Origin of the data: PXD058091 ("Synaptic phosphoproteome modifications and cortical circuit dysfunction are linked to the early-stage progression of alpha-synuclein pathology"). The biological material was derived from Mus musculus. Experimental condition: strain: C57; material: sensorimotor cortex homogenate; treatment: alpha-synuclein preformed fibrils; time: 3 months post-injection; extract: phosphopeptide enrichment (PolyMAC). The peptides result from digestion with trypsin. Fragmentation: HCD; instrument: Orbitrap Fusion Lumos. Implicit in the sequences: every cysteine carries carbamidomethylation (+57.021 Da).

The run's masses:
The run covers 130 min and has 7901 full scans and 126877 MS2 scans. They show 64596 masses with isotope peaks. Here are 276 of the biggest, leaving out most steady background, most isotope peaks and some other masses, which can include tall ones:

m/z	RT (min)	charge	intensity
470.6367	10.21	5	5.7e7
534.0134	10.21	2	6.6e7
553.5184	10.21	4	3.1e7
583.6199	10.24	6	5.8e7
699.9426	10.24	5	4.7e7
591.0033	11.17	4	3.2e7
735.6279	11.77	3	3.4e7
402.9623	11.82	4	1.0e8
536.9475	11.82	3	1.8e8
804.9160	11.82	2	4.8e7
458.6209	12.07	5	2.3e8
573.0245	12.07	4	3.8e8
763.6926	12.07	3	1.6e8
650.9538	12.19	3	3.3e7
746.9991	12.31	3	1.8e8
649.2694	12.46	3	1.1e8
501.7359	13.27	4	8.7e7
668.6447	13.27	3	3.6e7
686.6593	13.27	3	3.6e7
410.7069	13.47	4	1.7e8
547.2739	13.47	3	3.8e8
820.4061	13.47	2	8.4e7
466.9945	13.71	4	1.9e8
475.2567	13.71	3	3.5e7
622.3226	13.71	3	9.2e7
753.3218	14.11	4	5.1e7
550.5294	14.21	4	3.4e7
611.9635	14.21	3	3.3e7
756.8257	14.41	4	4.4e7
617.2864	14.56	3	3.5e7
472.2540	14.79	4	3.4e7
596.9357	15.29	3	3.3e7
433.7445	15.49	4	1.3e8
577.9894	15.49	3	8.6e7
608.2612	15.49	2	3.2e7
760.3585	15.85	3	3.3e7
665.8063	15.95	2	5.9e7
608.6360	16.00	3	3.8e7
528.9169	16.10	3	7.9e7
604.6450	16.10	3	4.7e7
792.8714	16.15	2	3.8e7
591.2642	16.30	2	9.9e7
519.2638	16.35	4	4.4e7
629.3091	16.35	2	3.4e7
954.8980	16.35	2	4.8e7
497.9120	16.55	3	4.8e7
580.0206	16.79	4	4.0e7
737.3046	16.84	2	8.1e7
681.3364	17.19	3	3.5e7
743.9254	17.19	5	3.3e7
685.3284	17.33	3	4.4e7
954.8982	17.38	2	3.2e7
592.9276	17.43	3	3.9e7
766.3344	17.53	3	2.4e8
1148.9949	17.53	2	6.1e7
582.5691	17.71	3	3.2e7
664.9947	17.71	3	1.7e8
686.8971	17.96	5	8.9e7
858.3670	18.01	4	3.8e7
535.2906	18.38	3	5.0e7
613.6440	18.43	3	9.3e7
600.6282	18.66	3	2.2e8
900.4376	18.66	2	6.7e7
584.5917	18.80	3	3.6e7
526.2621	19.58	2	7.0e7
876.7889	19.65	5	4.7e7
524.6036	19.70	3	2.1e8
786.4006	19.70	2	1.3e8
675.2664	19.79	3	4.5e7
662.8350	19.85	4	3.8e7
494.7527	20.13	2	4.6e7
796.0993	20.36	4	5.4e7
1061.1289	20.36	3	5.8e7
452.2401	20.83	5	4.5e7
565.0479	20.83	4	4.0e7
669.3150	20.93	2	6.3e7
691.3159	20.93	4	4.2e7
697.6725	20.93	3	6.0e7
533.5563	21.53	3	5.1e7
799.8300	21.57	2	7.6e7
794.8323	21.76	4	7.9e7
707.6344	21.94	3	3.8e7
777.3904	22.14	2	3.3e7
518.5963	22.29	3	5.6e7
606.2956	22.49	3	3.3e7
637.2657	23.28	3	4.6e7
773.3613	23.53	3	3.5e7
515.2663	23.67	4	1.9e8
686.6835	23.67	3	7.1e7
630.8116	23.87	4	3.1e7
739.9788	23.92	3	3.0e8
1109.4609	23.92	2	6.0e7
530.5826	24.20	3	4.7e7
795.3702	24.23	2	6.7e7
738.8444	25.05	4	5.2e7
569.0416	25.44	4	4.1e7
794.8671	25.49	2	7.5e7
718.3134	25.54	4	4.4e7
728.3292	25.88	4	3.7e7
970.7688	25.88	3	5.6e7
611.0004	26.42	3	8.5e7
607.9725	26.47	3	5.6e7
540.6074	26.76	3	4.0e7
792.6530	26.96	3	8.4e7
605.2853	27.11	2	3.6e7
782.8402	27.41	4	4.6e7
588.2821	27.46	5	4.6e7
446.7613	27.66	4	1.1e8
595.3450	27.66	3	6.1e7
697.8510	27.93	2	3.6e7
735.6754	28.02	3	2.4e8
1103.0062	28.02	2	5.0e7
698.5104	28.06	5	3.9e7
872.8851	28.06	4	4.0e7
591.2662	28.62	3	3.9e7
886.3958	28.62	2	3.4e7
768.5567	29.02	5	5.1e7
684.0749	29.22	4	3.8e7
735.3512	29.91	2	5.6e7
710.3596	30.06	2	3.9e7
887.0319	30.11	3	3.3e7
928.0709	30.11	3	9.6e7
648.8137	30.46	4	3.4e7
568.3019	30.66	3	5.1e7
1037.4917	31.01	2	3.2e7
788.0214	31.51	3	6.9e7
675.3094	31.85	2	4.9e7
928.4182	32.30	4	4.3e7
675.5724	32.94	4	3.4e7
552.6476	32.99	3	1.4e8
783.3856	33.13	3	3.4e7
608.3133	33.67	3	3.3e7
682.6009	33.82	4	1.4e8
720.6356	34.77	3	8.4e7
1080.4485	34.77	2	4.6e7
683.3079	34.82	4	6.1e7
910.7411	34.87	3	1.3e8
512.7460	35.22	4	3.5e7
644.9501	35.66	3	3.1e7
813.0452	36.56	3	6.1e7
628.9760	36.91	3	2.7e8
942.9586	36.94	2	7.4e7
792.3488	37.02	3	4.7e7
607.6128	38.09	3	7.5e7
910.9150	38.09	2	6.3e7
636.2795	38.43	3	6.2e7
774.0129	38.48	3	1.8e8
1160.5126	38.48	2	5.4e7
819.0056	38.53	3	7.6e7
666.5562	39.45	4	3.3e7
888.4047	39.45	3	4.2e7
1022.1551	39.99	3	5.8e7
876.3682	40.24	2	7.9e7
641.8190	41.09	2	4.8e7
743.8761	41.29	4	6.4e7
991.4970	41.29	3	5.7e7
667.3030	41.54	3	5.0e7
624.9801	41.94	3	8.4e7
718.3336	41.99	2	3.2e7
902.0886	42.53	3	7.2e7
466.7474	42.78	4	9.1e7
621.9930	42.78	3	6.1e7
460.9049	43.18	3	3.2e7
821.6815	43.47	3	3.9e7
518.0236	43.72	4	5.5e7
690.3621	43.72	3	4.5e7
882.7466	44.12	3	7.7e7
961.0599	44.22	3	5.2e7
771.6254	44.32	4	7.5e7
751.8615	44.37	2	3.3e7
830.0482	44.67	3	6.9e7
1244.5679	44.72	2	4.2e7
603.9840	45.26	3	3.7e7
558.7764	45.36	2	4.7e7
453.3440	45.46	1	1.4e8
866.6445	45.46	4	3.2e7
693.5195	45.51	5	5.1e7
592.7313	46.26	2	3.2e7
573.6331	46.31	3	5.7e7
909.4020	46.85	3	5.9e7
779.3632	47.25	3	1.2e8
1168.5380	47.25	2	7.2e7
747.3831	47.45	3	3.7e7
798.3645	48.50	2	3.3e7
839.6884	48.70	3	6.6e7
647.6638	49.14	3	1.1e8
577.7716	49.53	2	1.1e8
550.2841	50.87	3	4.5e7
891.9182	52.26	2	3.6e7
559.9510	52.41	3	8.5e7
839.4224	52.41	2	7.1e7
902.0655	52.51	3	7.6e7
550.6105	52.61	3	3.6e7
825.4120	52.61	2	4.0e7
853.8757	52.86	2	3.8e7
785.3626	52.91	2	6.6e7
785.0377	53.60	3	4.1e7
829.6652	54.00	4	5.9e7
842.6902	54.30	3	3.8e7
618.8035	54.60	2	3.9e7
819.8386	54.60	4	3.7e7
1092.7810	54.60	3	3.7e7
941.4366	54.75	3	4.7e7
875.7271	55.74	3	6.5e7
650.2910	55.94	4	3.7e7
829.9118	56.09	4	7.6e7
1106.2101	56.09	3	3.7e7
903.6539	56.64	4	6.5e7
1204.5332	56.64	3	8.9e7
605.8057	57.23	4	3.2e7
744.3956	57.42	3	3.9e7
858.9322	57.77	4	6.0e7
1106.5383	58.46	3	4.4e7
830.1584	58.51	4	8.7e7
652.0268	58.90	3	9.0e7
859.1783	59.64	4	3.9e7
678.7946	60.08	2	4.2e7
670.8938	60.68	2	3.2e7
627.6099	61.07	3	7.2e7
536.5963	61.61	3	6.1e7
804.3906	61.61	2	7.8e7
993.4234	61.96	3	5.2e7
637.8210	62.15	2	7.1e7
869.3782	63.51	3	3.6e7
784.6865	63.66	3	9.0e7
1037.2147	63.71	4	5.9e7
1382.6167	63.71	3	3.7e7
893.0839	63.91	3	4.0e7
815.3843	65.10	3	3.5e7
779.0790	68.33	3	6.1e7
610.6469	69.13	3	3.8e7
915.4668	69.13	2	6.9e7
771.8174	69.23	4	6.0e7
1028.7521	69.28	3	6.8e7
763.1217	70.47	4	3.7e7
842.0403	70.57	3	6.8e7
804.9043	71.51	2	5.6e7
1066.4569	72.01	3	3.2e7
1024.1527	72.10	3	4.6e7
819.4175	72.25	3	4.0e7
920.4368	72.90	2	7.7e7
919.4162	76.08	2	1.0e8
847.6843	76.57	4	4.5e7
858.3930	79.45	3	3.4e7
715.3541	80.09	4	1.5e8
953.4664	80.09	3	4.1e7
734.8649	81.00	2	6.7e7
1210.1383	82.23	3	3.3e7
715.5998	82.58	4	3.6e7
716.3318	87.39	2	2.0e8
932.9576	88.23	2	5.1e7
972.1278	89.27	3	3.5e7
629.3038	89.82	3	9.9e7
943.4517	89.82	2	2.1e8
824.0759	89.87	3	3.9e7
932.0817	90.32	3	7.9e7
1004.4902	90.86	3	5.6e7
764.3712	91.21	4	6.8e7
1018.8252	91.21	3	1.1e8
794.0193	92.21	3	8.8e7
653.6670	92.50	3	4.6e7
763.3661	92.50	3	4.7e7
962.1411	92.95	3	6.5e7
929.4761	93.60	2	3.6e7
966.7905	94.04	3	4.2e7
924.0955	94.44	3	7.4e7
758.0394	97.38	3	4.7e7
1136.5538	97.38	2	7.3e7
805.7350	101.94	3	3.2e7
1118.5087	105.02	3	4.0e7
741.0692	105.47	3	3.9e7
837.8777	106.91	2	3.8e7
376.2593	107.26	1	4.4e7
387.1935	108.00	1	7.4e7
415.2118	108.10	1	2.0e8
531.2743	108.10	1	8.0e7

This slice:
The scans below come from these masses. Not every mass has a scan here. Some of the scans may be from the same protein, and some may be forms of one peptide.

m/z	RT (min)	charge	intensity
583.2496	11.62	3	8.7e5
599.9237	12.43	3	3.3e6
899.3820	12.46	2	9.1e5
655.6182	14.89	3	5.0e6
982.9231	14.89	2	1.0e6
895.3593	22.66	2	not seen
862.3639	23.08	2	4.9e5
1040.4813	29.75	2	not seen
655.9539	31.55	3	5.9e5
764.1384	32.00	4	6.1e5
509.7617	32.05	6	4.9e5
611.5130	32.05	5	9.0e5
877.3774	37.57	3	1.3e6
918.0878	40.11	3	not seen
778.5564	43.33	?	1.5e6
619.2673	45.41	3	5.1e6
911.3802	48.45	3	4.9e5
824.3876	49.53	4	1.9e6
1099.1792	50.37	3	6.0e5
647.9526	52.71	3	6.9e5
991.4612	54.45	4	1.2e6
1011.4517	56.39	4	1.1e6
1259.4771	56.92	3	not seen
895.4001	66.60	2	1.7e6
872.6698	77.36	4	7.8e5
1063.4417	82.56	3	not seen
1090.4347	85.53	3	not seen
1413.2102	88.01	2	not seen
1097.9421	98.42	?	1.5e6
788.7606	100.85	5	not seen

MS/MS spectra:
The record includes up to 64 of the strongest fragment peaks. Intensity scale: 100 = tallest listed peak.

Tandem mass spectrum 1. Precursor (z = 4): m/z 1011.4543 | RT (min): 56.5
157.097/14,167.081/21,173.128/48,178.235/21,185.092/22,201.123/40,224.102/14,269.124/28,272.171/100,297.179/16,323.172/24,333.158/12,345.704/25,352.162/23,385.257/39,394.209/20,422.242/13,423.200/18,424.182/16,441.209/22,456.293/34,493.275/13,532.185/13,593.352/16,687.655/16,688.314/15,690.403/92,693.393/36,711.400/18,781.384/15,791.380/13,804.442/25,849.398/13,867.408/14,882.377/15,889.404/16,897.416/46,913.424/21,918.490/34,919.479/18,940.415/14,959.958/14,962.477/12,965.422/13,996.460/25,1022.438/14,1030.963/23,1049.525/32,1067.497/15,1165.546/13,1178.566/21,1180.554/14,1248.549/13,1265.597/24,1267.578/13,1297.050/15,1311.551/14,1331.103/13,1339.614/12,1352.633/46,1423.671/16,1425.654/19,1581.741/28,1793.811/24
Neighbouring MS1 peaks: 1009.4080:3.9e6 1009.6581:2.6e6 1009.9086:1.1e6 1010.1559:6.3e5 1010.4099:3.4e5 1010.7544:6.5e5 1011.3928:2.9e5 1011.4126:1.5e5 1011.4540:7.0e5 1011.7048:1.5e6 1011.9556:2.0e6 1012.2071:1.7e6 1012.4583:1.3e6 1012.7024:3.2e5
Peak identities:
m/z 272.171: y2
m/z 690.403: y6
m/z 173.128: a2
m/z 1352.633: y12
m/z 897.416: y17++
m/z 201.123: b2
m/z 385.257: y3
m/z 693.393: b8-H2O
m/z 918.490: y8
m/z 456.293: y4
m/z 1049.525: y9
m/z 269.124: internal PGN
m/z 1581.741: y15
m/z 996.460: y19++
m/z 804.442: y7
m/z 345.704: y6++
m/z 1793.811: y17
m/z 1265.597: y11
m/z 1030.963: y20-H3PO4++
m/z 441.209: internal PGNTA
m/z 185.092: internal PS
m/z 1178.566: y10
m/z 167.081: internal PS-H2O
m/z 394.209: y7-NH3++
m/z 711.400: b8
m/z 593.352: y5
m/z 1423.671: y13
m/z 297.179: y5++
m/z 157.097: internal VG
m/z 791.380: y15++
m/z 1248.549: y37+++
m/z 962.477: b11-NH3
Proposed peptides:
  TVVGPSVAPGNTAPS[Phospho]PSSPTS[Phospho]PTPDGTASSEMNNPHAIPR 25%
  TVVGPSVAPGNTAPSPSS[Phospho]PTS[Phospho]PTPDGTASSEMNNPHAIPR 20%
  TVVGPSVAPGNTAPS[Phospho]PSS[Phospho]PTSPTPDGTASSEMNNPHAIPR 10%
  TVVGPSVAPGNT[Phospho]APSPSSPTS[Phospho]PTPDGTASSEMNNPHAIPR 5%
The peaks do not settle the modification site.
Source protein: Protein numb homolog (Numb, Q9QZS3), if the peptide is right

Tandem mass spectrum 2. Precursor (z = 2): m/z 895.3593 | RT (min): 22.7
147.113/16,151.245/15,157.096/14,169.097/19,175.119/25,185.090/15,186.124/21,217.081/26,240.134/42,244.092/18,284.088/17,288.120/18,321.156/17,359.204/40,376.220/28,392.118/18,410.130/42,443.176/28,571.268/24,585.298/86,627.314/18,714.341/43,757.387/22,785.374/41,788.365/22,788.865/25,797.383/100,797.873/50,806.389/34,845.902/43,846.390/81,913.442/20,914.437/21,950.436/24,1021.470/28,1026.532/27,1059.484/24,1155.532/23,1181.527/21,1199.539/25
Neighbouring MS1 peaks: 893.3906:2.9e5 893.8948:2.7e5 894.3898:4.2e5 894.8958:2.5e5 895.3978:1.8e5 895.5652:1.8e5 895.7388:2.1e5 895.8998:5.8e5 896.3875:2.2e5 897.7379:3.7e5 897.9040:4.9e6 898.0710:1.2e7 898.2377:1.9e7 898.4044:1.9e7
Peak identities:
m/z 585.298: y5
m/z 714.341: y6
m/z 785.374: y7
m/z 359.204: y3
m/z 1026.532: y9
m/z 175.119: y1
m/z 186.124: b2
m/z 913.442: y8
m/z 169.097: b2-NH3
Proposed peptides:
  KGS[Phospho]S[Phospho]DELQAEPEPSR 99%
Source protein: Discs large MAGUK scaffold protein 1 (Dlg1, D3Z3B8)

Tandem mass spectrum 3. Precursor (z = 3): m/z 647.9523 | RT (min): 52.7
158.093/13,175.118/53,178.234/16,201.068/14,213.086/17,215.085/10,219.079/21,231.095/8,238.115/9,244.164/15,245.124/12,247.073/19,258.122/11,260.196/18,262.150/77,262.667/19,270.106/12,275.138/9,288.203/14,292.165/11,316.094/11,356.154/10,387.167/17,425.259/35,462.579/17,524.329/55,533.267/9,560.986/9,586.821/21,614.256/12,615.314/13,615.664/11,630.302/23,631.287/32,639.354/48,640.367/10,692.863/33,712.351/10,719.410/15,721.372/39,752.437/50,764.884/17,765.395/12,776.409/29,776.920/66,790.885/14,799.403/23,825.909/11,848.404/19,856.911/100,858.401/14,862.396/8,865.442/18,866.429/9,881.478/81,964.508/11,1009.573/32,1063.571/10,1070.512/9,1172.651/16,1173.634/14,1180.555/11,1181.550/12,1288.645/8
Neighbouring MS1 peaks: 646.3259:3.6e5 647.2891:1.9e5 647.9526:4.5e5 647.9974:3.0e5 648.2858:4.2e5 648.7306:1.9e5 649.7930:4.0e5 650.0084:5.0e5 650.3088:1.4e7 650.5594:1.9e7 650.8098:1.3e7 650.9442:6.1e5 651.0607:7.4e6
Peak identities:
m/z 856.911: y15-H3PO4++
m/z 881.478: y7
m/z 524.329: y4
m/z 175.118: y1
m/z 752.437: y6
m/z 639.354: y5
m/z 721.372: y12++
m/z 425.259: y3
m/z 692.863: y11++
m/z 1009.573: y8
m/z 799.403: y14-H3PO4++
m/z 586.821: y9++
m/z 219.079: a2
m/z 262.667: y4++
m/z 247.073: b2
m/z 213.086: internal PD
m/z 764.884: y13++
m/z 288.203: y2
m/z 158.093: y1-NH3
m/z 270.106: internal GPD
m/z 292.165: internal YK
m/z 316.094: b3-H3PO4
Proposed peptides:
  MDS[Phospho]SGPDYKELDVHLR 95%
Source protein: Membrane-associated guanylate kinase, WW and PDZ domain-containing protein 2 (Magi2, Q9WVQ1)

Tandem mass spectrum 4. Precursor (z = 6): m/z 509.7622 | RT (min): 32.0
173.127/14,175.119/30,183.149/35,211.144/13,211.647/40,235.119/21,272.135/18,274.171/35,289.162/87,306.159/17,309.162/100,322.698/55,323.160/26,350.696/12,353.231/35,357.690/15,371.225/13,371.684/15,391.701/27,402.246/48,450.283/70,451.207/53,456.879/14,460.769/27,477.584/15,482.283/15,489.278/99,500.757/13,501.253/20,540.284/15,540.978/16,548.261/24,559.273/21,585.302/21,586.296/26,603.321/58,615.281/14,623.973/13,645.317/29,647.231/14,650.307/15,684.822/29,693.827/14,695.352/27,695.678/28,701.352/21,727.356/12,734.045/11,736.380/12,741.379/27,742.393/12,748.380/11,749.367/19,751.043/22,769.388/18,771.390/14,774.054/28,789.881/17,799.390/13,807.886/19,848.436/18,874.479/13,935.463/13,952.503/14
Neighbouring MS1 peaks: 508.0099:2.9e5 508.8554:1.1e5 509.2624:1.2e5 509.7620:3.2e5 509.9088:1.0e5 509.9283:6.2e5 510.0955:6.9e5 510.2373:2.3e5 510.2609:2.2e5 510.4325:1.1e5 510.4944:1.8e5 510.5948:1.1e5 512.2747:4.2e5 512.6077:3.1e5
Peak identities:
m/z 489.278: y4
m/z 289.162: y2
m/z 450.283: b4-H3PO4
m/z 603.321: y5
m/z 322.698: b6-H3PO4++
m/z 451.207: b3
m/z 402.246: y3
m/z 353.231: b3-H3PO4
m/z 274.171: b5-H3PO4++
m/z 183.149: internal PL-CO
m/z 175.119: y1
m/z 645.317: b5
m/z 586.296: y5-NH3
m/z 323.160: b5++
m/z 548.261: b4
m/z 751.043: b20+++
m/z 235.119: internal PH
m/z 701.352: y19+++
m/z 272.135: y2-NH3
m/z 306.159: internal PHA
m/z 371.684: b6++
m/z 952.503: b8
m/z 771.390: y21+++
m/z 874.479: y8
m/z 371.225: b7-H3PO4++
m/z 211.144: internal PL
m/z 727.356: b19+++
m/z 748.380: b13++
Proposed peptides:
  LRT[Phospho]PPPPLPHAHTPNQHHAASINSLNR 99%
Source protein: Teneurin-4 (Tenm4, Q3UHK6)

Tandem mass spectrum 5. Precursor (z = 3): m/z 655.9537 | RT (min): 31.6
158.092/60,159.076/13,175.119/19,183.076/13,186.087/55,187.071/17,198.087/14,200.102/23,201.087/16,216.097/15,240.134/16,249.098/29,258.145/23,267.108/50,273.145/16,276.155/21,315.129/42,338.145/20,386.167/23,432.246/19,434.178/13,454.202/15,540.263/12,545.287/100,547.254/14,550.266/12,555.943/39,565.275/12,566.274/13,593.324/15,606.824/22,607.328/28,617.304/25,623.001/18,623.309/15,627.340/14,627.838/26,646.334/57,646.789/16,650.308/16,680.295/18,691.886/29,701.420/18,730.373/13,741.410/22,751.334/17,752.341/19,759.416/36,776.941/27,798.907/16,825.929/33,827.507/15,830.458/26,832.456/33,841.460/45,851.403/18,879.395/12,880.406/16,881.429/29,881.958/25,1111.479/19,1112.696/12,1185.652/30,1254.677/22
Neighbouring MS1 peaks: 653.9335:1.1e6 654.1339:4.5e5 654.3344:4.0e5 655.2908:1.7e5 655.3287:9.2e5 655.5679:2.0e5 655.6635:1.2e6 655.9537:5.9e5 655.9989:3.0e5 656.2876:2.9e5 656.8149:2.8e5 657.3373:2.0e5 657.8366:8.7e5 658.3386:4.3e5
Peak identities:
m/z 545.287: y4
m/z 158.092: y1-NH3
m/z 646.334: y5
m/z 759.416: y6
m/z 741.410: y6-H2O
m/z 175.119: y1
m/z 273.145: y4++
m/z 798.907: y13++
m/z 730.373: y12++
Proposed peptides:
  DS[Phospho]SHERAESQLTPCIR 50%
  DSS[Phospho]HERAESQLTPCIR 40%
The peaks do not settle the modification site.
Source protein: BTB/POZ domain-containing protein 10 (Btbd10, Q80X66)

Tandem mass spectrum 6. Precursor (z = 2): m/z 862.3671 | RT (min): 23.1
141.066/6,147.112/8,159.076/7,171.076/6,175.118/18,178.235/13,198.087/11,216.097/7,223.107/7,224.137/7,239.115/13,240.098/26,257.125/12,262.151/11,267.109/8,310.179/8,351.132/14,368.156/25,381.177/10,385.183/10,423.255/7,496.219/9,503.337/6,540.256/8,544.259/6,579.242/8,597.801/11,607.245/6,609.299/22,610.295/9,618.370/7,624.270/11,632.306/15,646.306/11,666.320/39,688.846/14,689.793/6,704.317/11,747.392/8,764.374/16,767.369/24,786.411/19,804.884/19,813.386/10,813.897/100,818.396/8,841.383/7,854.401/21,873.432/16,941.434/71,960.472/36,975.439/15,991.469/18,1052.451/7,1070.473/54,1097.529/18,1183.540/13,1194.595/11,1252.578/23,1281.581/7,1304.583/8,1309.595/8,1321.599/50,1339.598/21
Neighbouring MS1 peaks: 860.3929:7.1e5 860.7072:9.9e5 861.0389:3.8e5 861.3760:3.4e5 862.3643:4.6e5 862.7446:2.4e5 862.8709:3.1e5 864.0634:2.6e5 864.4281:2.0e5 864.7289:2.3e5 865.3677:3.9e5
Peak identities:
m/z 941.434: y9
m/z 1070.473: y10
m/z 666.320: y6
m/z 767.369: y7
m/z 1252.578: y12-H3PO4
m/z 609.299: y5
m/z 854.401: y8
m/z 175.118: y1
m/z 262.151: y2
m/z 159.076: b2
m/z 141.066: b2-H2O
Proposed peptides:
  ASQSS[Phospho]LESSTGPSYSR 80%
  ASQS[Phospho]SLESSTGPSYSR 20%
The peaks do not settle the modification site.
Source protein: Regulating synaptic membrane exocytosis protein 2 (Rims2, Q9EQZ7)

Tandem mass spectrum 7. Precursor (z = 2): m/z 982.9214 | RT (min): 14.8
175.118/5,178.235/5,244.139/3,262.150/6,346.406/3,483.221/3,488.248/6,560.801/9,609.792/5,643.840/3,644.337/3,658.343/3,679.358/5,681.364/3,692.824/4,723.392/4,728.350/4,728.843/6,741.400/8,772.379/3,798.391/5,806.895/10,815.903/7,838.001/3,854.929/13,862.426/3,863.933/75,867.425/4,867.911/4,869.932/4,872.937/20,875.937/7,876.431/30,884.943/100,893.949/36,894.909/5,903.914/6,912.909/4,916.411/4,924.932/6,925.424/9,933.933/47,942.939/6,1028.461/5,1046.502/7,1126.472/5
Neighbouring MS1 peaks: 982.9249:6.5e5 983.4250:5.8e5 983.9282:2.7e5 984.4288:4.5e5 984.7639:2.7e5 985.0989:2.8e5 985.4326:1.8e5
Peak identities:
m/z 933.933: parent-H3PO4++
m/z 560.801: y10-H3PO4++
m/z 741.400: y6
m/z 262.150: y2
m/z 488.248: y4
m/z 609.792: y10++
m/z 1126.472: b12-H3PO4
m/z 175.118: y1
m/z 692.824: y12-H3PO4++
m/z 728.350: y13-H3PO4++
m/z 723.392: y6-H2O
m/z 644.337: y5
m/z 483.221: b6
m/z 244.139: y2-H2O
Proposed peptides:
  GGPAEAPS[Phospho]PRGS[Phospho]PRPESR 90%
Source protein: Transmembrane protein 245 (Tmem245, B1AZA5)

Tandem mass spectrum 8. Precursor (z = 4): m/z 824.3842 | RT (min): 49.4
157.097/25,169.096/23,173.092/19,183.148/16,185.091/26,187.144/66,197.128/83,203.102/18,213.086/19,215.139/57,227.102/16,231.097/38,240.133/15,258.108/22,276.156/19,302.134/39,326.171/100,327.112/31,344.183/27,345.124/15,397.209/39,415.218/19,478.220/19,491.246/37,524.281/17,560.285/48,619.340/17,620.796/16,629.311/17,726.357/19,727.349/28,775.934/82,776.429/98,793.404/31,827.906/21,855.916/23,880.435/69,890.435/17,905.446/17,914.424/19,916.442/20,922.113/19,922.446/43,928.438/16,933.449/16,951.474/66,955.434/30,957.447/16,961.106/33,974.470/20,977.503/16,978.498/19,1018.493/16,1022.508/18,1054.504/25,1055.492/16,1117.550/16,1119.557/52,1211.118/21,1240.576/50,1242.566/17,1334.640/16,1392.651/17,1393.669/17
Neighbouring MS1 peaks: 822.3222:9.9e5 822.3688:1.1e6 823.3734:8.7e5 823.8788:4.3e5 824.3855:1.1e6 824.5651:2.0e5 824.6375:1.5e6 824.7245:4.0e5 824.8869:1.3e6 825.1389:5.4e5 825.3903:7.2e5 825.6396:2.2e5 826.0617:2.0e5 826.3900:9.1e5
Peak identities:
m/z 326.171: b3-H2O
m/z 197.128: b2-H2O
m/z 880.435: y8
m/z 187.144: a2
m/z 951.474: y9
m/z 215.139: b2
m/z 1119.557: y11
m/z 560.285: y11++
m/z 397.209: y7++
m/z 302.134: internal TEA
m/z 231.097: internal TE
m/z 491.246: y4
m/z 327.112: internal PSC-H2O
m/z 793.404: y7
m/z 344.183: b3
m/z 185.091: internal PS
m/z 157.097: internal VG
m/z 169.096: internal AP
m/z 258.108: internal QE
m/z 276.156: y2
m/z 213.086: internal TE-H2O
m/z 415.218: b4
m/z 1022.508: y10
m/z 203.102: internal TE-CO
m/z 619.340: y5
m/z 1242.566: b25-H2O++
m/z 240.133: internal PAA
m/z 345.124: internal PSC
Proposed peptides:
  LTEAPSCSVSISHVGPIADSS[Phospho]PAASSSKSQEK 20%
  LTEAPSCS[Phospho]VSISHVGPIADSSPAASSSKSQEK 20%
  LTEAPSCSVS[Phospho]ISHVGPIADSSPAASSSKSQEK 20%
  LTEAPS[Phospho]CSVSISHVGPIADSSPAASSSKSQEK 15%
The peaks do not settle the modification site.
Source protein: PHD finger protein 24 (Phf24, Q80TL4), if the peptide is right

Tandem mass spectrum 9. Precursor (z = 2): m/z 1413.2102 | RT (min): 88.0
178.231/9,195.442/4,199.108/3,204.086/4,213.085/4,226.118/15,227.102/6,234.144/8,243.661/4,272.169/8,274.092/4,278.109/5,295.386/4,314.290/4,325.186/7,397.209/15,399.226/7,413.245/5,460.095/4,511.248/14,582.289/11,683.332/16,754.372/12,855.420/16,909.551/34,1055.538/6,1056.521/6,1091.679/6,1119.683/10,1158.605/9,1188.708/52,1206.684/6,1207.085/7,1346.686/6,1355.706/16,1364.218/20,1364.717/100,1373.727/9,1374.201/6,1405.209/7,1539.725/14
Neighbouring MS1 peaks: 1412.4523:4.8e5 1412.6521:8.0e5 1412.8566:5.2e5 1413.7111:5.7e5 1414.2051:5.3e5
Peak identities:
m/z 1188.708: b11-H3PO4
m/z 909.551: b8
m/z 1364.218: parent-H3PO4++
m/z 683.332: y6
m/z 855.420: y8
m/z 397.209: y3
m/z 1539.725: y15
m/z 511.248: y4
m/z 754.372: y7
m/z 582.289: y5
m/z 1119.683: b10
m/z 234.144: y2
m/z 1207.085: y22++
m/z 1055.538: y10
m/z 413.245: b4
Proposed peptides:
  ALLDVLQRPLS[Phospho]PGNSESLTATANYSK 90%
Source protein: Kalirin (Kalrn, A2CG49)

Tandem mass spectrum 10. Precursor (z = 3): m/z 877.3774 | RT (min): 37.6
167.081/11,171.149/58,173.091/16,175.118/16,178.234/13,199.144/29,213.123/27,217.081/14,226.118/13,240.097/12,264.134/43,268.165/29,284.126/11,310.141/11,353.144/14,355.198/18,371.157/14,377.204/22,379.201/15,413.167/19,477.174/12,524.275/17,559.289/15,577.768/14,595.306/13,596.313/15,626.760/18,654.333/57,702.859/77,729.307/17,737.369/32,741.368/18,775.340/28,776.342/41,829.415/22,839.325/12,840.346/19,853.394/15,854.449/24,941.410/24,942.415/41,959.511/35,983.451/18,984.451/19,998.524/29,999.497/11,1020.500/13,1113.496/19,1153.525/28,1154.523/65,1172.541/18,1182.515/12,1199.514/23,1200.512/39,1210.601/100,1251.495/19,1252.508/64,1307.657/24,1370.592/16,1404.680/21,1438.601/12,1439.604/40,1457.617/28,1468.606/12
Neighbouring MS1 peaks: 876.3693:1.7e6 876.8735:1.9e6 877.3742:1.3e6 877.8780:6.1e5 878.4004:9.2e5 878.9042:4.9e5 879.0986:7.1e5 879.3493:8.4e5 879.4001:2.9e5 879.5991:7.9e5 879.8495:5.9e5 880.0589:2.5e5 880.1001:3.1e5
Peak identities: no ion series assigned
Proposed peptides: unidentified

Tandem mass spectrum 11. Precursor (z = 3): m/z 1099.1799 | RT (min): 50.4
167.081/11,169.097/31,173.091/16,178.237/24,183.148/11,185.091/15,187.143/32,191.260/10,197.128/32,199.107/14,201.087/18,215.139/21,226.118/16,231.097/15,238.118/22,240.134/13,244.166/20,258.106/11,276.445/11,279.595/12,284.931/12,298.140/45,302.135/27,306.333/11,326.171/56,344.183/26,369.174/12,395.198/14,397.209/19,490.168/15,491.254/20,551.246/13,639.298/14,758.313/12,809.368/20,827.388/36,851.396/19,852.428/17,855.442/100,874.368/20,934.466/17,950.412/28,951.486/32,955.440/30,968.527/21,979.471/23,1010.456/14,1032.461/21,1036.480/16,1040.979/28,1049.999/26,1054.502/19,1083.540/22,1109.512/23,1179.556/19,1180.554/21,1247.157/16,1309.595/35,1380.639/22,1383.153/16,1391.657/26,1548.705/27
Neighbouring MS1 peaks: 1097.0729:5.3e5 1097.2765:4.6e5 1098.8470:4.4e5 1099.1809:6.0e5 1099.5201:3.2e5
Peak identities:
m/z 326.171: b3-H2O
m/z 298.140: internal EAP
m/z 197.128: b2-H2O
m/z 187.143: a2
m/z 951.486: y9
m/z 302.135: internal TEA
m/z 344.183: b3
m/z 1391.657: y28-H3PO4++
m/z 1032.461: b10
m/z 215.139: b2
m/z 491.254: y4
m/z 397.209: y7++
m/z 934.466: y9-NH3
m/z 1383.153: y27-H2O++
m/z 240.134: internal PAA
Proposed peptides:
  LTEAPSCSVSISHVGPIADSS[Phospho]PAASSSKSQEK with an M+1 precursor 20%
  LTEAPSCSVSISHVGPIADS[Phospho]SPAASSSKSQEK with an M+1 precursor 10%
The peaks do not settle the modification site.
Source protein: PHD finger protein 24 (Phf24, Q80TL4), if the peptide is right

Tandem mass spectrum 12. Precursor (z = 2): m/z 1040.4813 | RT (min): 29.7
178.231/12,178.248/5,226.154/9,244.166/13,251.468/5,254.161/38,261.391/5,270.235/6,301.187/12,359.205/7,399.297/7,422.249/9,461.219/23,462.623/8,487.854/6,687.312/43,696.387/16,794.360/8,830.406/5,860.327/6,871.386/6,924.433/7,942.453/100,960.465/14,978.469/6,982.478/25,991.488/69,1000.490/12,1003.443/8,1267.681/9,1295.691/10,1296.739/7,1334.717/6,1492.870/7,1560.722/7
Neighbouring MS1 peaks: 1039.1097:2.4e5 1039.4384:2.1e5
Peak identities:
m/z 991.488: parent-H3PO4++
m/z 687.312: y6
m/z 254.161: b2
m/z 461.219: y4
m/z 244.166: y2
m/z 301.187: y3
m/z 422.249: b4-H3PO4
m/z 226.154: y2-H2O
m/z 1003.443: y9
m/z 1560.722: y15
m/z 830.406: y16++
Proposed peptides:
  RPS[Phospho]VTQGTGLSTQPECGPK 65%
  RPSVT[Phospho]QGTGLSTQPECGPK 10%
  RPSVTQGT[Phospho]GLSTQPECGPK 10%
The peaks do not settle the modification site.
Source protein: Non-lysosomal glucosylceramidase (Gba2, Q69ZF3)

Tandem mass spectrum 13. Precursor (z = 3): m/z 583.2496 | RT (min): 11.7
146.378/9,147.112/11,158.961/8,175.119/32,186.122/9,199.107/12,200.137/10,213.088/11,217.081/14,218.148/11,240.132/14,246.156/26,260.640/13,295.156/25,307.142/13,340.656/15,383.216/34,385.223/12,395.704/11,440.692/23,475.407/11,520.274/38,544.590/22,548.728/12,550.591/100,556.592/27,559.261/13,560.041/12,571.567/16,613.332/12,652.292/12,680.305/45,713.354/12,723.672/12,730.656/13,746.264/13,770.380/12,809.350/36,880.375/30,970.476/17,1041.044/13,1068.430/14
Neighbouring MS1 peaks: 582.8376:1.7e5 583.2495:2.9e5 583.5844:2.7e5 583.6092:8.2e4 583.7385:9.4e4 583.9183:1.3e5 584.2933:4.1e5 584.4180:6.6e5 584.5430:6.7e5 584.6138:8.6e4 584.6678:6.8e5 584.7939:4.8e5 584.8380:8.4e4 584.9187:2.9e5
Peak identities:
m/z 550.591: parent-H3PO4+++
m/z 680.305: y5
m/z 520.274: y4
m/z 809.350: y6
m/z 383.216: y3
m/z 175.119: y1
m/z 880.375: y7
m/z 246.156: y2
m/z 440.692: y7++
m/z 970.476: b10-H3PO4
m/z 340.656: y5++
m/z 217.081: internal SE
m/z 1068.430: b10
m/z 260.640: y4++
m/z 770.380: b8-H3PO4
m/z 652.292: b6
m/z 548.728: y9++
Proposed peptides:
  GRGS[Phospho]TISEAECHHAR 70%
  GRGST[Phospho]ISEAECHHAR 25%
The peaks do not settle the modification site.
Source protein: PHD finger protein 24 (Phf24, Q80TL4)

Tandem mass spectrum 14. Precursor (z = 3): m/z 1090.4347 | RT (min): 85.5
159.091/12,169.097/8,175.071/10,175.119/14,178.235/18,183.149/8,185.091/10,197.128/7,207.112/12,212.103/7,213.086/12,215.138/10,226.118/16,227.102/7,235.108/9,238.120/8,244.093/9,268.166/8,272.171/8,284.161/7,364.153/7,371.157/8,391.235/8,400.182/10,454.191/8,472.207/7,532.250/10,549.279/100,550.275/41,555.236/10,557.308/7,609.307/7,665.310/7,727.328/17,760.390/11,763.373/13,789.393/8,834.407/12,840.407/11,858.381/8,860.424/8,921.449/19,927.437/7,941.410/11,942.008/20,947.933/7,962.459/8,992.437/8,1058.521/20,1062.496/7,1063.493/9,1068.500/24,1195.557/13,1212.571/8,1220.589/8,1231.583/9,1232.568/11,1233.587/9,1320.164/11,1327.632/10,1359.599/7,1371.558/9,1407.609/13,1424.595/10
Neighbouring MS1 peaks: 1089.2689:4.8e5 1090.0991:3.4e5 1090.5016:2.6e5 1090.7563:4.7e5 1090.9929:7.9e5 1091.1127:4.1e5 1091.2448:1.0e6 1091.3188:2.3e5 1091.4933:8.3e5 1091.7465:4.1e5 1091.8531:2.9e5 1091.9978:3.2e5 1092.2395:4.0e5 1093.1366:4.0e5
Peak identities:
m/z 549.279: y4
m/z 1068.500: y9
m/z 921.449: y8
m/z 175.119: y1
m/z 763.373: y6
m/z 834.407: y7
m/z 532.250: y4-NH3
m/z 1231.583: y10
Proposed peptides:
  S[Phospho]AVHY[Phospho]DEDSGSEEETLQYFSAVDPNYR with an M+1 precursor 15%
  S[Phospho]AVHYDEDSGSEEET[Phospho]LQYFSAVDPNYR with an M+1 precursor 15%
  S[Phospho]AVHYDEDSGS[Phospho]EEETLQYFSAVDPNYR with an M+1 precursor 10%
  S[Phospho]AVHYDEDS[Phospho]GSEEETLQYFSAVDPNYR with an M+1 precursor 10%
The peaks do not settle the modification site.
Source protein: Autophagy-related protein 2 homolog B (Atg2b, Q80XK6), if the peptide is right

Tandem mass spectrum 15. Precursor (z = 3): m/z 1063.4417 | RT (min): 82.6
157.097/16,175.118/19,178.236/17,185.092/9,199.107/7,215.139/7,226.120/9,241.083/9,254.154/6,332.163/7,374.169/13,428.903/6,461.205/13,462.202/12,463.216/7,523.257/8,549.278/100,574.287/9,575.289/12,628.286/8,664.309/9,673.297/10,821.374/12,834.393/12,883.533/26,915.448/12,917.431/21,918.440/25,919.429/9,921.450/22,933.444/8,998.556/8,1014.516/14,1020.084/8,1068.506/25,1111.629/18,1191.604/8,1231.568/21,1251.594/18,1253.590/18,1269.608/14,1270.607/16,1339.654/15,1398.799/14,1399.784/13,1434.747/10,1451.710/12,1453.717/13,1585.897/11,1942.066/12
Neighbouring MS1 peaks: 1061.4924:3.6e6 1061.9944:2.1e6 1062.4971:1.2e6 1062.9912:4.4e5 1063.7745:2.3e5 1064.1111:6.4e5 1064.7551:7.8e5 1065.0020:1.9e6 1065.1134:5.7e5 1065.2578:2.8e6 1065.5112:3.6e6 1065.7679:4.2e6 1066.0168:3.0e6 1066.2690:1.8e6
Peak identities:
m/z 549.278: y4
m/z 1068.506: y9
m/z 921.450: y8
m/z 1231.568: y10
m/z 175.118: y1
m/z 673.297: b6
m/z 664.309: y5
Proposed peptides:
  SAVHYDEDSGSEEET[Phospho]LQYFSAVDPNYR 25%
  SAVHYDEDS[Phospho]GSEEETLQYFSAVDPNYR 25%
  SAVHYDEDSGS[Phospho]EEETLQYFSAVDPNYR 25%
  S[Phospho]AVHYDEDSGSEEETLQYFSAVDPNYR 5%
The peaks do not settle the modification site.
Source protein: Autophagy-related protein 2 homolog B (Atg2b, Q80XK6)

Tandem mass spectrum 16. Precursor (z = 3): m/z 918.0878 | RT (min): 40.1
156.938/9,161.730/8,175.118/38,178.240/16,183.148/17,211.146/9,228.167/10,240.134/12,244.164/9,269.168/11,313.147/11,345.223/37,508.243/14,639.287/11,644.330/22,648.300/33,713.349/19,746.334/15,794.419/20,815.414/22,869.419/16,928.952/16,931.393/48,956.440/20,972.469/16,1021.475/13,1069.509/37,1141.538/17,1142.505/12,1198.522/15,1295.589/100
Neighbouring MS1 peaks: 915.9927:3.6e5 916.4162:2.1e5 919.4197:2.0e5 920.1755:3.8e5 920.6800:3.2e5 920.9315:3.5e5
Peak identities:
m/z 1295.589: y12
m/z 931.393: b8
m/z 175.118: y1
m/z 345.223: y3
m/z 648.300: y12++
m/z 956.440: y8
m/z 713.349: y6
m/z 1141.538: b10
m/z 1198.522: y11
m/z 508.243: b5-H3PO4
m/z 639.287: y12-H2O++
Proposed peptides:
  ISHTS[Phospho]PDIPLSTQPGGQENCAHAVR 65%
  IS[Phospho]HTSPDIPLSTQPGGQENCAHAVR 15%
  ISHT[Phospho]SPDIPLSTQPGGQENCAHAVR 10%
The peaks do not settle the modification site.
Source protein: Synaptotagmin-9 (Syt9, Q9R0N9)

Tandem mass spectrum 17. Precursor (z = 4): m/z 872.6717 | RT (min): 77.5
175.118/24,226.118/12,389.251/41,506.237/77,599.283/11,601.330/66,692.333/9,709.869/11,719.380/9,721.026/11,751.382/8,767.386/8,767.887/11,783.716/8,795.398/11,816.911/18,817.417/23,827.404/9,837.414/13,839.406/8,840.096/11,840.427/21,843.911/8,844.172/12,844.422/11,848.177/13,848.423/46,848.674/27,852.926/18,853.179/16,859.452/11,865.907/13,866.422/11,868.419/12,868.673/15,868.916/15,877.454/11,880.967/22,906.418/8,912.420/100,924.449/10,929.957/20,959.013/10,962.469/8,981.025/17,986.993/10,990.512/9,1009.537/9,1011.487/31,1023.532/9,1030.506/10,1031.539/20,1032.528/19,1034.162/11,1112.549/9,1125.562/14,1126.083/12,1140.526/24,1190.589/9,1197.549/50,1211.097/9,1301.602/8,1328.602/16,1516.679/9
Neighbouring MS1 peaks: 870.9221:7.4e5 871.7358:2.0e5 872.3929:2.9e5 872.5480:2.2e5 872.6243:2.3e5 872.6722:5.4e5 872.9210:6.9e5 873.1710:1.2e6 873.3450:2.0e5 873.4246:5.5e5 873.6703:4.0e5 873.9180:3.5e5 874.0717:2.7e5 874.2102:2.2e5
Peak identities:
m/z 912.420: b8
m/z 506.237: b4
m/z 601.330: y5
m/z 1197.549: b11
m/z 848.423: parent-H3PO4++++ iso1
m/z 389.251: y3
m/z 1011.487: b9
m/z 848.674: parent-H3PO4++++ iso2
m/z 175.118: y1
m/z 1140.526: b10
m/z 817.417: y14-H3PO4++ iso1
m/z 880.967: y15-H3PO4++
m/z 929.957: y15++
m/z 1031.539: y18-H3PO4++
m/z 816.911: y14-H3PO4++
m/z 981.025: y17-H3PO4++
m/z 1328.602: b12
m/z 868.916: parent-NH3++++ iso2
m/z 868.673: parent-NH3++++ iso1
m/z 1125.562: y20-H3PO4++
m/z 848.177: parent-H3PO4++++
m/z 865.907: y14++
m/z 868.419: parent-NH3++++
m/z 709.869: y12-H3PO4++
m/z 599.283: b11++
m/z 1516.679: b14
m/z 767.386: b21+++
m/z 962.469: y25+++
Proposed peptides:
  [Acetyl]-SYGRPPPDVEGMTSLKVDNLTYRTS[Phospho]PDTLR 80%
  [Acetyl]-SYGRPPPDVEGMTSLKVDNLTYRT[Phospho]SPDTLR 10%
  [Acetyl]-SYGRPPPDVEGMTSLKVDNLT[Phospho]YRTSPDTLR 10%
The peaks do not settle the modification site.
Source protein: Serine/arginine-rich splicing factor 2 (Srsf2, Q62093)

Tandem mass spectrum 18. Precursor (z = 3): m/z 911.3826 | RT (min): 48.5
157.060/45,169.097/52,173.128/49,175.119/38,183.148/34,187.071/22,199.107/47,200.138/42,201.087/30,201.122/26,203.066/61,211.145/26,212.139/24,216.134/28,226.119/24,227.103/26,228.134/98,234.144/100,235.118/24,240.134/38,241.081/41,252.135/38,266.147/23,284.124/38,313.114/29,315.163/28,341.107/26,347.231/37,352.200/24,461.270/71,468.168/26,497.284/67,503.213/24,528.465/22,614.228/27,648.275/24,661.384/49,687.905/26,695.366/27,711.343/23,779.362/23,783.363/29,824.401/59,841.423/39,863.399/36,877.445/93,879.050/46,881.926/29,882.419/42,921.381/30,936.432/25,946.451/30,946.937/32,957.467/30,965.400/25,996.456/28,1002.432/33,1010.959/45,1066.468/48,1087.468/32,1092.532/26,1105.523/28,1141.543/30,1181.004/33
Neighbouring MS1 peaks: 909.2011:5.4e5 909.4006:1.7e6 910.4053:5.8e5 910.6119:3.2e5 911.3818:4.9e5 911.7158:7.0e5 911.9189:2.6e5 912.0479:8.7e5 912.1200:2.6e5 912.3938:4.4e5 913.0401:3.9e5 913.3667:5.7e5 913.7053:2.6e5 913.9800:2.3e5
Peak identities:
m/z 234.144: y2
m/z 461.270: y4
m/z 203.066: b2
m/z 824.401: y14++
m/z 661.384: y6
m/z 1066.468: y18-NH3++
m/z 1010.959: y17++
m/z 284.124: b3-H2O
m/z 347.231: y3
m/z 1002.432: y17-NH3++
m/z 946.451: y16++
m/z 881.926: y15++
m/z 216.134: y2-H2O
m/z 315.163: internal SIN
m/z 695.366: y12++
Proposed peptides:
  SDVS[Phospho]DQEEDEESERCPVSINLSK 65%
  S[Phospho]DVSDQEEDEESERCPVSINLSK 25%
The peaks do not settle the modification site.
Source protein: Pericentriolar material 1 protein (Pcm1, Q9R0L6)

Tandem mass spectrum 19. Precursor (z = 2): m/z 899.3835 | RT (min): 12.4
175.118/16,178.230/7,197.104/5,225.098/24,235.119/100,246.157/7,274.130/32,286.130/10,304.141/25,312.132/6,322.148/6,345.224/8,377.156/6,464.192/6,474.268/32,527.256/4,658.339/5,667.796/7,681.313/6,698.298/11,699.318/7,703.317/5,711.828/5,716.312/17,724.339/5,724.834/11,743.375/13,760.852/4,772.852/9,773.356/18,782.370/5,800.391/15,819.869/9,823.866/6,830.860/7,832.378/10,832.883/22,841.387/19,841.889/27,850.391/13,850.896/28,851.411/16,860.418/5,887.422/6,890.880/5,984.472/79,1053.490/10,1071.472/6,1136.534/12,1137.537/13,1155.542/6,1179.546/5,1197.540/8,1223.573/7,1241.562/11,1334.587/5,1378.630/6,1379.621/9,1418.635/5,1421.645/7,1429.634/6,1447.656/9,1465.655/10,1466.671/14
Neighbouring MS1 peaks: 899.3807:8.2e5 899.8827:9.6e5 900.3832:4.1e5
Peak identities:
m/z 235.119: b2
m/z 984.472: y10
m/z 474.268: y4
m/z 304.141: b3-H2O
m/z 225.098: internal SH
m/z 716.312: b7-H3PO4
m/z 175.118: y1
m/z 800.391: y8
m/z 743.375: y7
m/z 850.391: parent-H3PO4++
m/z 1241.562: y13-H3PO4
m/z 1465.655: y15-H3PO4
m/z 1053.490: y11-H3PO4
m/z 1379.621: y14-H3PO4 iso1
m/z 345.224: y3
m/z 830.860: y16++
m/z 246.157: y2
m/z 887.422: y9
m/z 1378.630: y14-H3PO4
m/z 322.148: b3
m/z 312.132: internal SHS
m/z 782.370: y8-H2O
m/z 890.880: parent-NH3++
m/z 197.104: internal SH-CO
m/z 527.256: y11-H3PO4++
Proposed peptides:
  HPSHSTS[Phospho]PSGPGDEVAR 95%
Source protein: Arfaptin-2 (Arfip2, Q8K221)

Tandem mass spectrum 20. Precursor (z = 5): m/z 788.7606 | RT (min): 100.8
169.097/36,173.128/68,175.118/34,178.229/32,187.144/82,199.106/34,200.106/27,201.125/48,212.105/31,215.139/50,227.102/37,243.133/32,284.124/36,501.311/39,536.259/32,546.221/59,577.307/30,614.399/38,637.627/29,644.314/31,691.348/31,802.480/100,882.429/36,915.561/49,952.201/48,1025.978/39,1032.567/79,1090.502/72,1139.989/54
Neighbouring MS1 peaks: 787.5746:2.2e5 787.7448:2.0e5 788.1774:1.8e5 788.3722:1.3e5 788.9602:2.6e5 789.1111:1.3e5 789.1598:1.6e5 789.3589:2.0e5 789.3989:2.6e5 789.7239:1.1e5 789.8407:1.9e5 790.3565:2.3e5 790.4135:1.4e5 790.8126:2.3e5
Peak identities: no ion series assigned
Proposed peptides: none found

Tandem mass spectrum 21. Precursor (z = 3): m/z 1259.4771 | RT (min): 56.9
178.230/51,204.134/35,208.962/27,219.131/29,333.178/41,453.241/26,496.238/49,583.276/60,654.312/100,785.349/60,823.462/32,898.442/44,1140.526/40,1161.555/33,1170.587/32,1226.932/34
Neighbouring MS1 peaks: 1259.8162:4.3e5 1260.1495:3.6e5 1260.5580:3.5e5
Peak identities:
m/z 654.312: y6
m/z 785.349: y7
m/z 583.276: y5
m/z 496.238: y4
m/z 898.442: y8
m/z 333.178: y3
m/z 204.134: y2
Proposed peptides:
  VTDCGS[Phospho]PEDSGPQDEPSYCNSEDSGQLMASYEGK 20%
  VTDCGSPEDSGPQDEPSYCNSEDS[Phospho]GQLMASYEGK 15%
  VTDCGSPEDSGPQDEPS[Phospho]YCNSEDSGQLMASYEGK 5%
  VTDCGSPEDSGPQDEPSYCNS[Phospho]EDSGQLMASYEGK 5%
The peaks do not settle the modification site.
Source protein: Non-lysosomal glucosylceramidase (Gba2, Q69ZF3), if the peptide is right

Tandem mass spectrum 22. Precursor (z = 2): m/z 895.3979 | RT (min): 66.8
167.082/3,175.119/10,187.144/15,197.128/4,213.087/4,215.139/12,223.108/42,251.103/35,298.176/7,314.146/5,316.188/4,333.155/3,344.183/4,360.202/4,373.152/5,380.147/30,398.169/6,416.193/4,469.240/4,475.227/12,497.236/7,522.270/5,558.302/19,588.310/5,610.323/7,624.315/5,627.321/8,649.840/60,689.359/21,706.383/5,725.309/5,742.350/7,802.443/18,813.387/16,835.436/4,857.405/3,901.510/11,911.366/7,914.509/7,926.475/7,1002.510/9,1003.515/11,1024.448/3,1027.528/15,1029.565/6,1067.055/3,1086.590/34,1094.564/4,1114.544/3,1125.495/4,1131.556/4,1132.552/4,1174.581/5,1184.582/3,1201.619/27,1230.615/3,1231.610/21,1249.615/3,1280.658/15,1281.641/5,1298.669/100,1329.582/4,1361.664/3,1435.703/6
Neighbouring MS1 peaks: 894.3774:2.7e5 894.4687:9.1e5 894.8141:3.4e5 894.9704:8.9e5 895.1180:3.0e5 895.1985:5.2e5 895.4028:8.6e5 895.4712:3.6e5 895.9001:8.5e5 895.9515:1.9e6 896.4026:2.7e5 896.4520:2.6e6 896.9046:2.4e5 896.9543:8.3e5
Peak identities:
m/z 1231.610: y12-H3PO4
m/z 558.302: y5
m/z 813.387: y8-H3PO4
m/z 1027.528: y10-H3PO4
m/z 175.119: y1
m/z 627.321: y6-H3PO4
m/z 742.350: y7-H3PO4
m/z 926.475: y9-H3PO4
m/z 911.366: y8
m/z 1435.703: y14-H3PO4
m/z 1174.581: y11-H3PO4
m/z 314.146: b4
m/z 725.309: y6
m/z 1125.495: y10
m/z 360.202: y3
m/z 1329.582: y12
m/z 1024.448: y9
Proposed peptides:
  GAQGFGFTIADS[Phospho]PTGQR 99%
Source protein: Membrane-associated guanylate kinase, WW and PDZ domain-containing protein 2 (Magi2, Q9WVQ1)
Apparently also in the isolation window: TITLEVEPSDTIENVK (2+, m/z 894.47): b2 215.139, b3 316.188, y9 1002.510, y10 1131.556, y11 1230.615

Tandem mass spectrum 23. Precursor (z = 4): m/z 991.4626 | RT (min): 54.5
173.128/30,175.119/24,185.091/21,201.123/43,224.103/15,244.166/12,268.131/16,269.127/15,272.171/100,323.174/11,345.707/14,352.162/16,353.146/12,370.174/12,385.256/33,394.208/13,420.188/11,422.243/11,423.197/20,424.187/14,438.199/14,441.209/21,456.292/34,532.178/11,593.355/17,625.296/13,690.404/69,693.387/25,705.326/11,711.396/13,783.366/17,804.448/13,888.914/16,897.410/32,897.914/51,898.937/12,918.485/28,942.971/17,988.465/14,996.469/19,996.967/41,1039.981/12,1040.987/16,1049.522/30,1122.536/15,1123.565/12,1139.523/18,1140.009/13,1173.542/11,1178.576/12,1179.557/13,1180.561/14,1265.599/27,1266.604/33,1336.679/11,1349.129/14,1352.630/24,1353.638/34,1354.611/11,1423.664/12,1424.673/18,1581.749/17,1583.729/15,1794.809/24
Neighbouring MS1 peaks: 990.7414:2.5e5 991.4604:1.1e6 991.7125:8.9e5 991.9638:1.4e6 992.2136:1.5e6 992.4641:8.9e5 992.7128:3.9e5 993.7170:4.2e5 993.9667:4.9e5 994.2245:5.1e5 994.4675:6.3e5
Peak identities:
m/z 272.171: y2
m/z 690.404: y6
m/z 897.914: y17++ iso1
m/z 201.123: b2
m/z 996.967: y19++ iso1
m/z 456.292: y4
m/z 1353.638: y12 iso1
m/z 1266.604: y11 iso1
m/z 385.256: y3
m/z 897.410: y17++
m/z 1049.522: y9
m/z 173.128: a2
m/z 918.485: y8
m/z 1265.599: y11
m/z 693.387: b8-H2O
m/z 175.119: y1
m/z 1352.630: y12
m/z 1794.809: y36-H2O++
m/z 441.209: internal PGNTA
m/z 185.091: internal PS
m/z 996.469: y19++
m/z 1424.673: y13 iso1
m/z 1581.749: y15
m/z 593.355: y5
m/z 888.914: y17-NH3++
m/z 345.707: y6++
m/z 711.396: b8
m/z 804.448: y7
m/z 394.208: y7-NH3++
m/z 1423.664: y13
m/z 1178.576: y10
m/z 370.174: internal PGNT
m/z 1039.981: y20++
m/z 1173.542: y23-H3PO4++
Proposed peptides:
  TVVGPSVAPGNTAPSPSS[Phospho]PTSPTPDGTASSEMNNPHAIPR 75%
  TVVGPSVAPGNTAPS[Phospho]PSSPTSPTPDGTASSEMNNPHAIPR 10%
  TVVGPSVAPGNTAPSPSSPT[Phospho]SPTPDGTASSEMNNPHAIPR 5%
The peaks do not settle the modification site.
Source protein: Protein numb homolog (Numb, Q9QZS3)

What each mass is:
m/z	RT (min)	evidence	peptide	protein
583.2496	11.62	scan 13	GRGS[Phospho]TISEAECHHAR (site uncertain)	Phf24
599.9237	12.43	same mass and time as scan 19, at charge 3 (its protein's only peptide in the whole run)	HPSHSTS[Phospho]PSGPGDEVAR	Arfip2 (rests on one peptide)
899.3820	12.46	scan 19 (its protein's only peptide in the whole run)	HPSHSTS[Phospho]PSGPGDEVAR	Arfip2 (rests on one peptide)
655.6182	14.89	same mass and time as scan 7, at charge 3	GGPAEAPS[Phospho]PRGS[Phospho]PRPESR	Tmem245
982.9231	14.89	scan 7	GGPAEAPS[Phospho]PRGS[Phospho]PRPESR	Tmem245
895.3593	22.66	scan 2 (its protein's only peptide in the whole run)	KGS[Phospho]S[Phospho]DELQAEPEPSR	Dlg1 (rests on one peptide)
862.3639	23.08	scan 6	ASQSS[Phospho]LESSTGPSYSR (site uncertain)	Rims2
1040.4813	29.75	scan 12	RPS[Phospho]VTQGTGLSTQPECGPK (site uncertain)	Gba2
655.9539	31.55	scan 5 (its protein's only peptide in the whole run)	DS[Phospho]SHERAESQLTPCIR (site uncertain)	Btbd10 (rests on one peptide)
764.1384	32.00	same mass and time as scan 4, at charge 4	LRT[Phospho]PPPPLPHAHTPNQHHAASINSLNR	Tenm4
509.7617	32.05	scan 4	LRT[Phospho]PPPPLPHAHTPNQHHAASINSLNR	Tenm4
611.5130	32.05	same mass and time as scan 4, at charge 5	LRT[Phospho]PPPPLPHAHTPNQHHAASINSLNR	Tenm4
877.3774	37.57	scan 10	unassigned	-
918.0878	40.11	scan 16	ISHTS[Phospho]PDIPLSTQPGGQENCAHAVR (site uncertain)	Syt9
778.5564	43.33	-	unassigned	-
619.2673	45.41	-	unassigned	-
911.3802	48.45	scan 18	SDVS[Phospho]DQEEDEESERCPVSINLSK (site uncertain)	Pcm1
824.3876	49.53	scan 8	LTEAPSCSVSISHVGPIADSS[Phospho]PAASSSKSQEK (only a guess)	Phf24, if the peptide is right
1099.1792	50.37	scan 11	LTEAPSCSVSISHVGPIADSS[Phospho]PAASSSKSQEK with an M+1 precursor (only a guess)	Phf24, if the peptide is right
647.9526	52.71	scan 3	MDS[Phospho]SGPDYKELDVHLR	Magi2
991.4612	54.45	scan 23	TVVGPSVAPGNTAPSPSS[Phospho]PTSPTPDGTASSEMNNPHAIPR (site uncertain)	Numb
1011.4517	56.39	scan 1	TVVGPSVAPGNTAPS[Phospho]PSSPTS[Phospho]PTPDGTASSEMNNPHAIPR (only a guess)	Numb, if the peptide is right
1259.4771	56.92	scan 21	VTDCGS[Phospho]PEDSGPQDEPSYCNSEDSGQLMASYEGK (only a guess)	Gba2, if the peptide is right
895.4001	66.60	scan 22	GAQGFGFTIADS[Phospho]PTGQR	Magi2
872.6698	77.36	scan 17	[Acetyl]-SYGRPPPDVEGMTSLKVDNLTYRTS[Phospho]PDTLR (site uncertain)	Srsf2
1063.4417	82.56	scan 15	SAVHYDEDSGSEEET[Phospho]LQYFSAVDPNYR (site uncertain)	Atg2b
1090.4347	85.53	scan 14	S[Phospho]AVHY[Phospho]DEDSGSEEETLQYFSAVDPNYR with an M+1 precursor (only a guess)	Atg2b, if the peptide is right
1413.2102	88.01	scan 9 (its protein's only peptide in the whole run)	ALLDVLQRPLS[Phospho]PGNSESLTATANYSK	Kalrn (rests on one peptide)
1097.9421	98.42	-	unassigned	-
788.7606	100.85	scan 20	unassigned	-

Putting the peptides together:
- Scans 3 and 22: 2 peptides of Membrane-associated guanylate kinase, WW and PDZ domain-containing protein 2 (Magi2, Q9WVQ1). These scans cover residues 610-626 and 766-781 of its 1275 residues.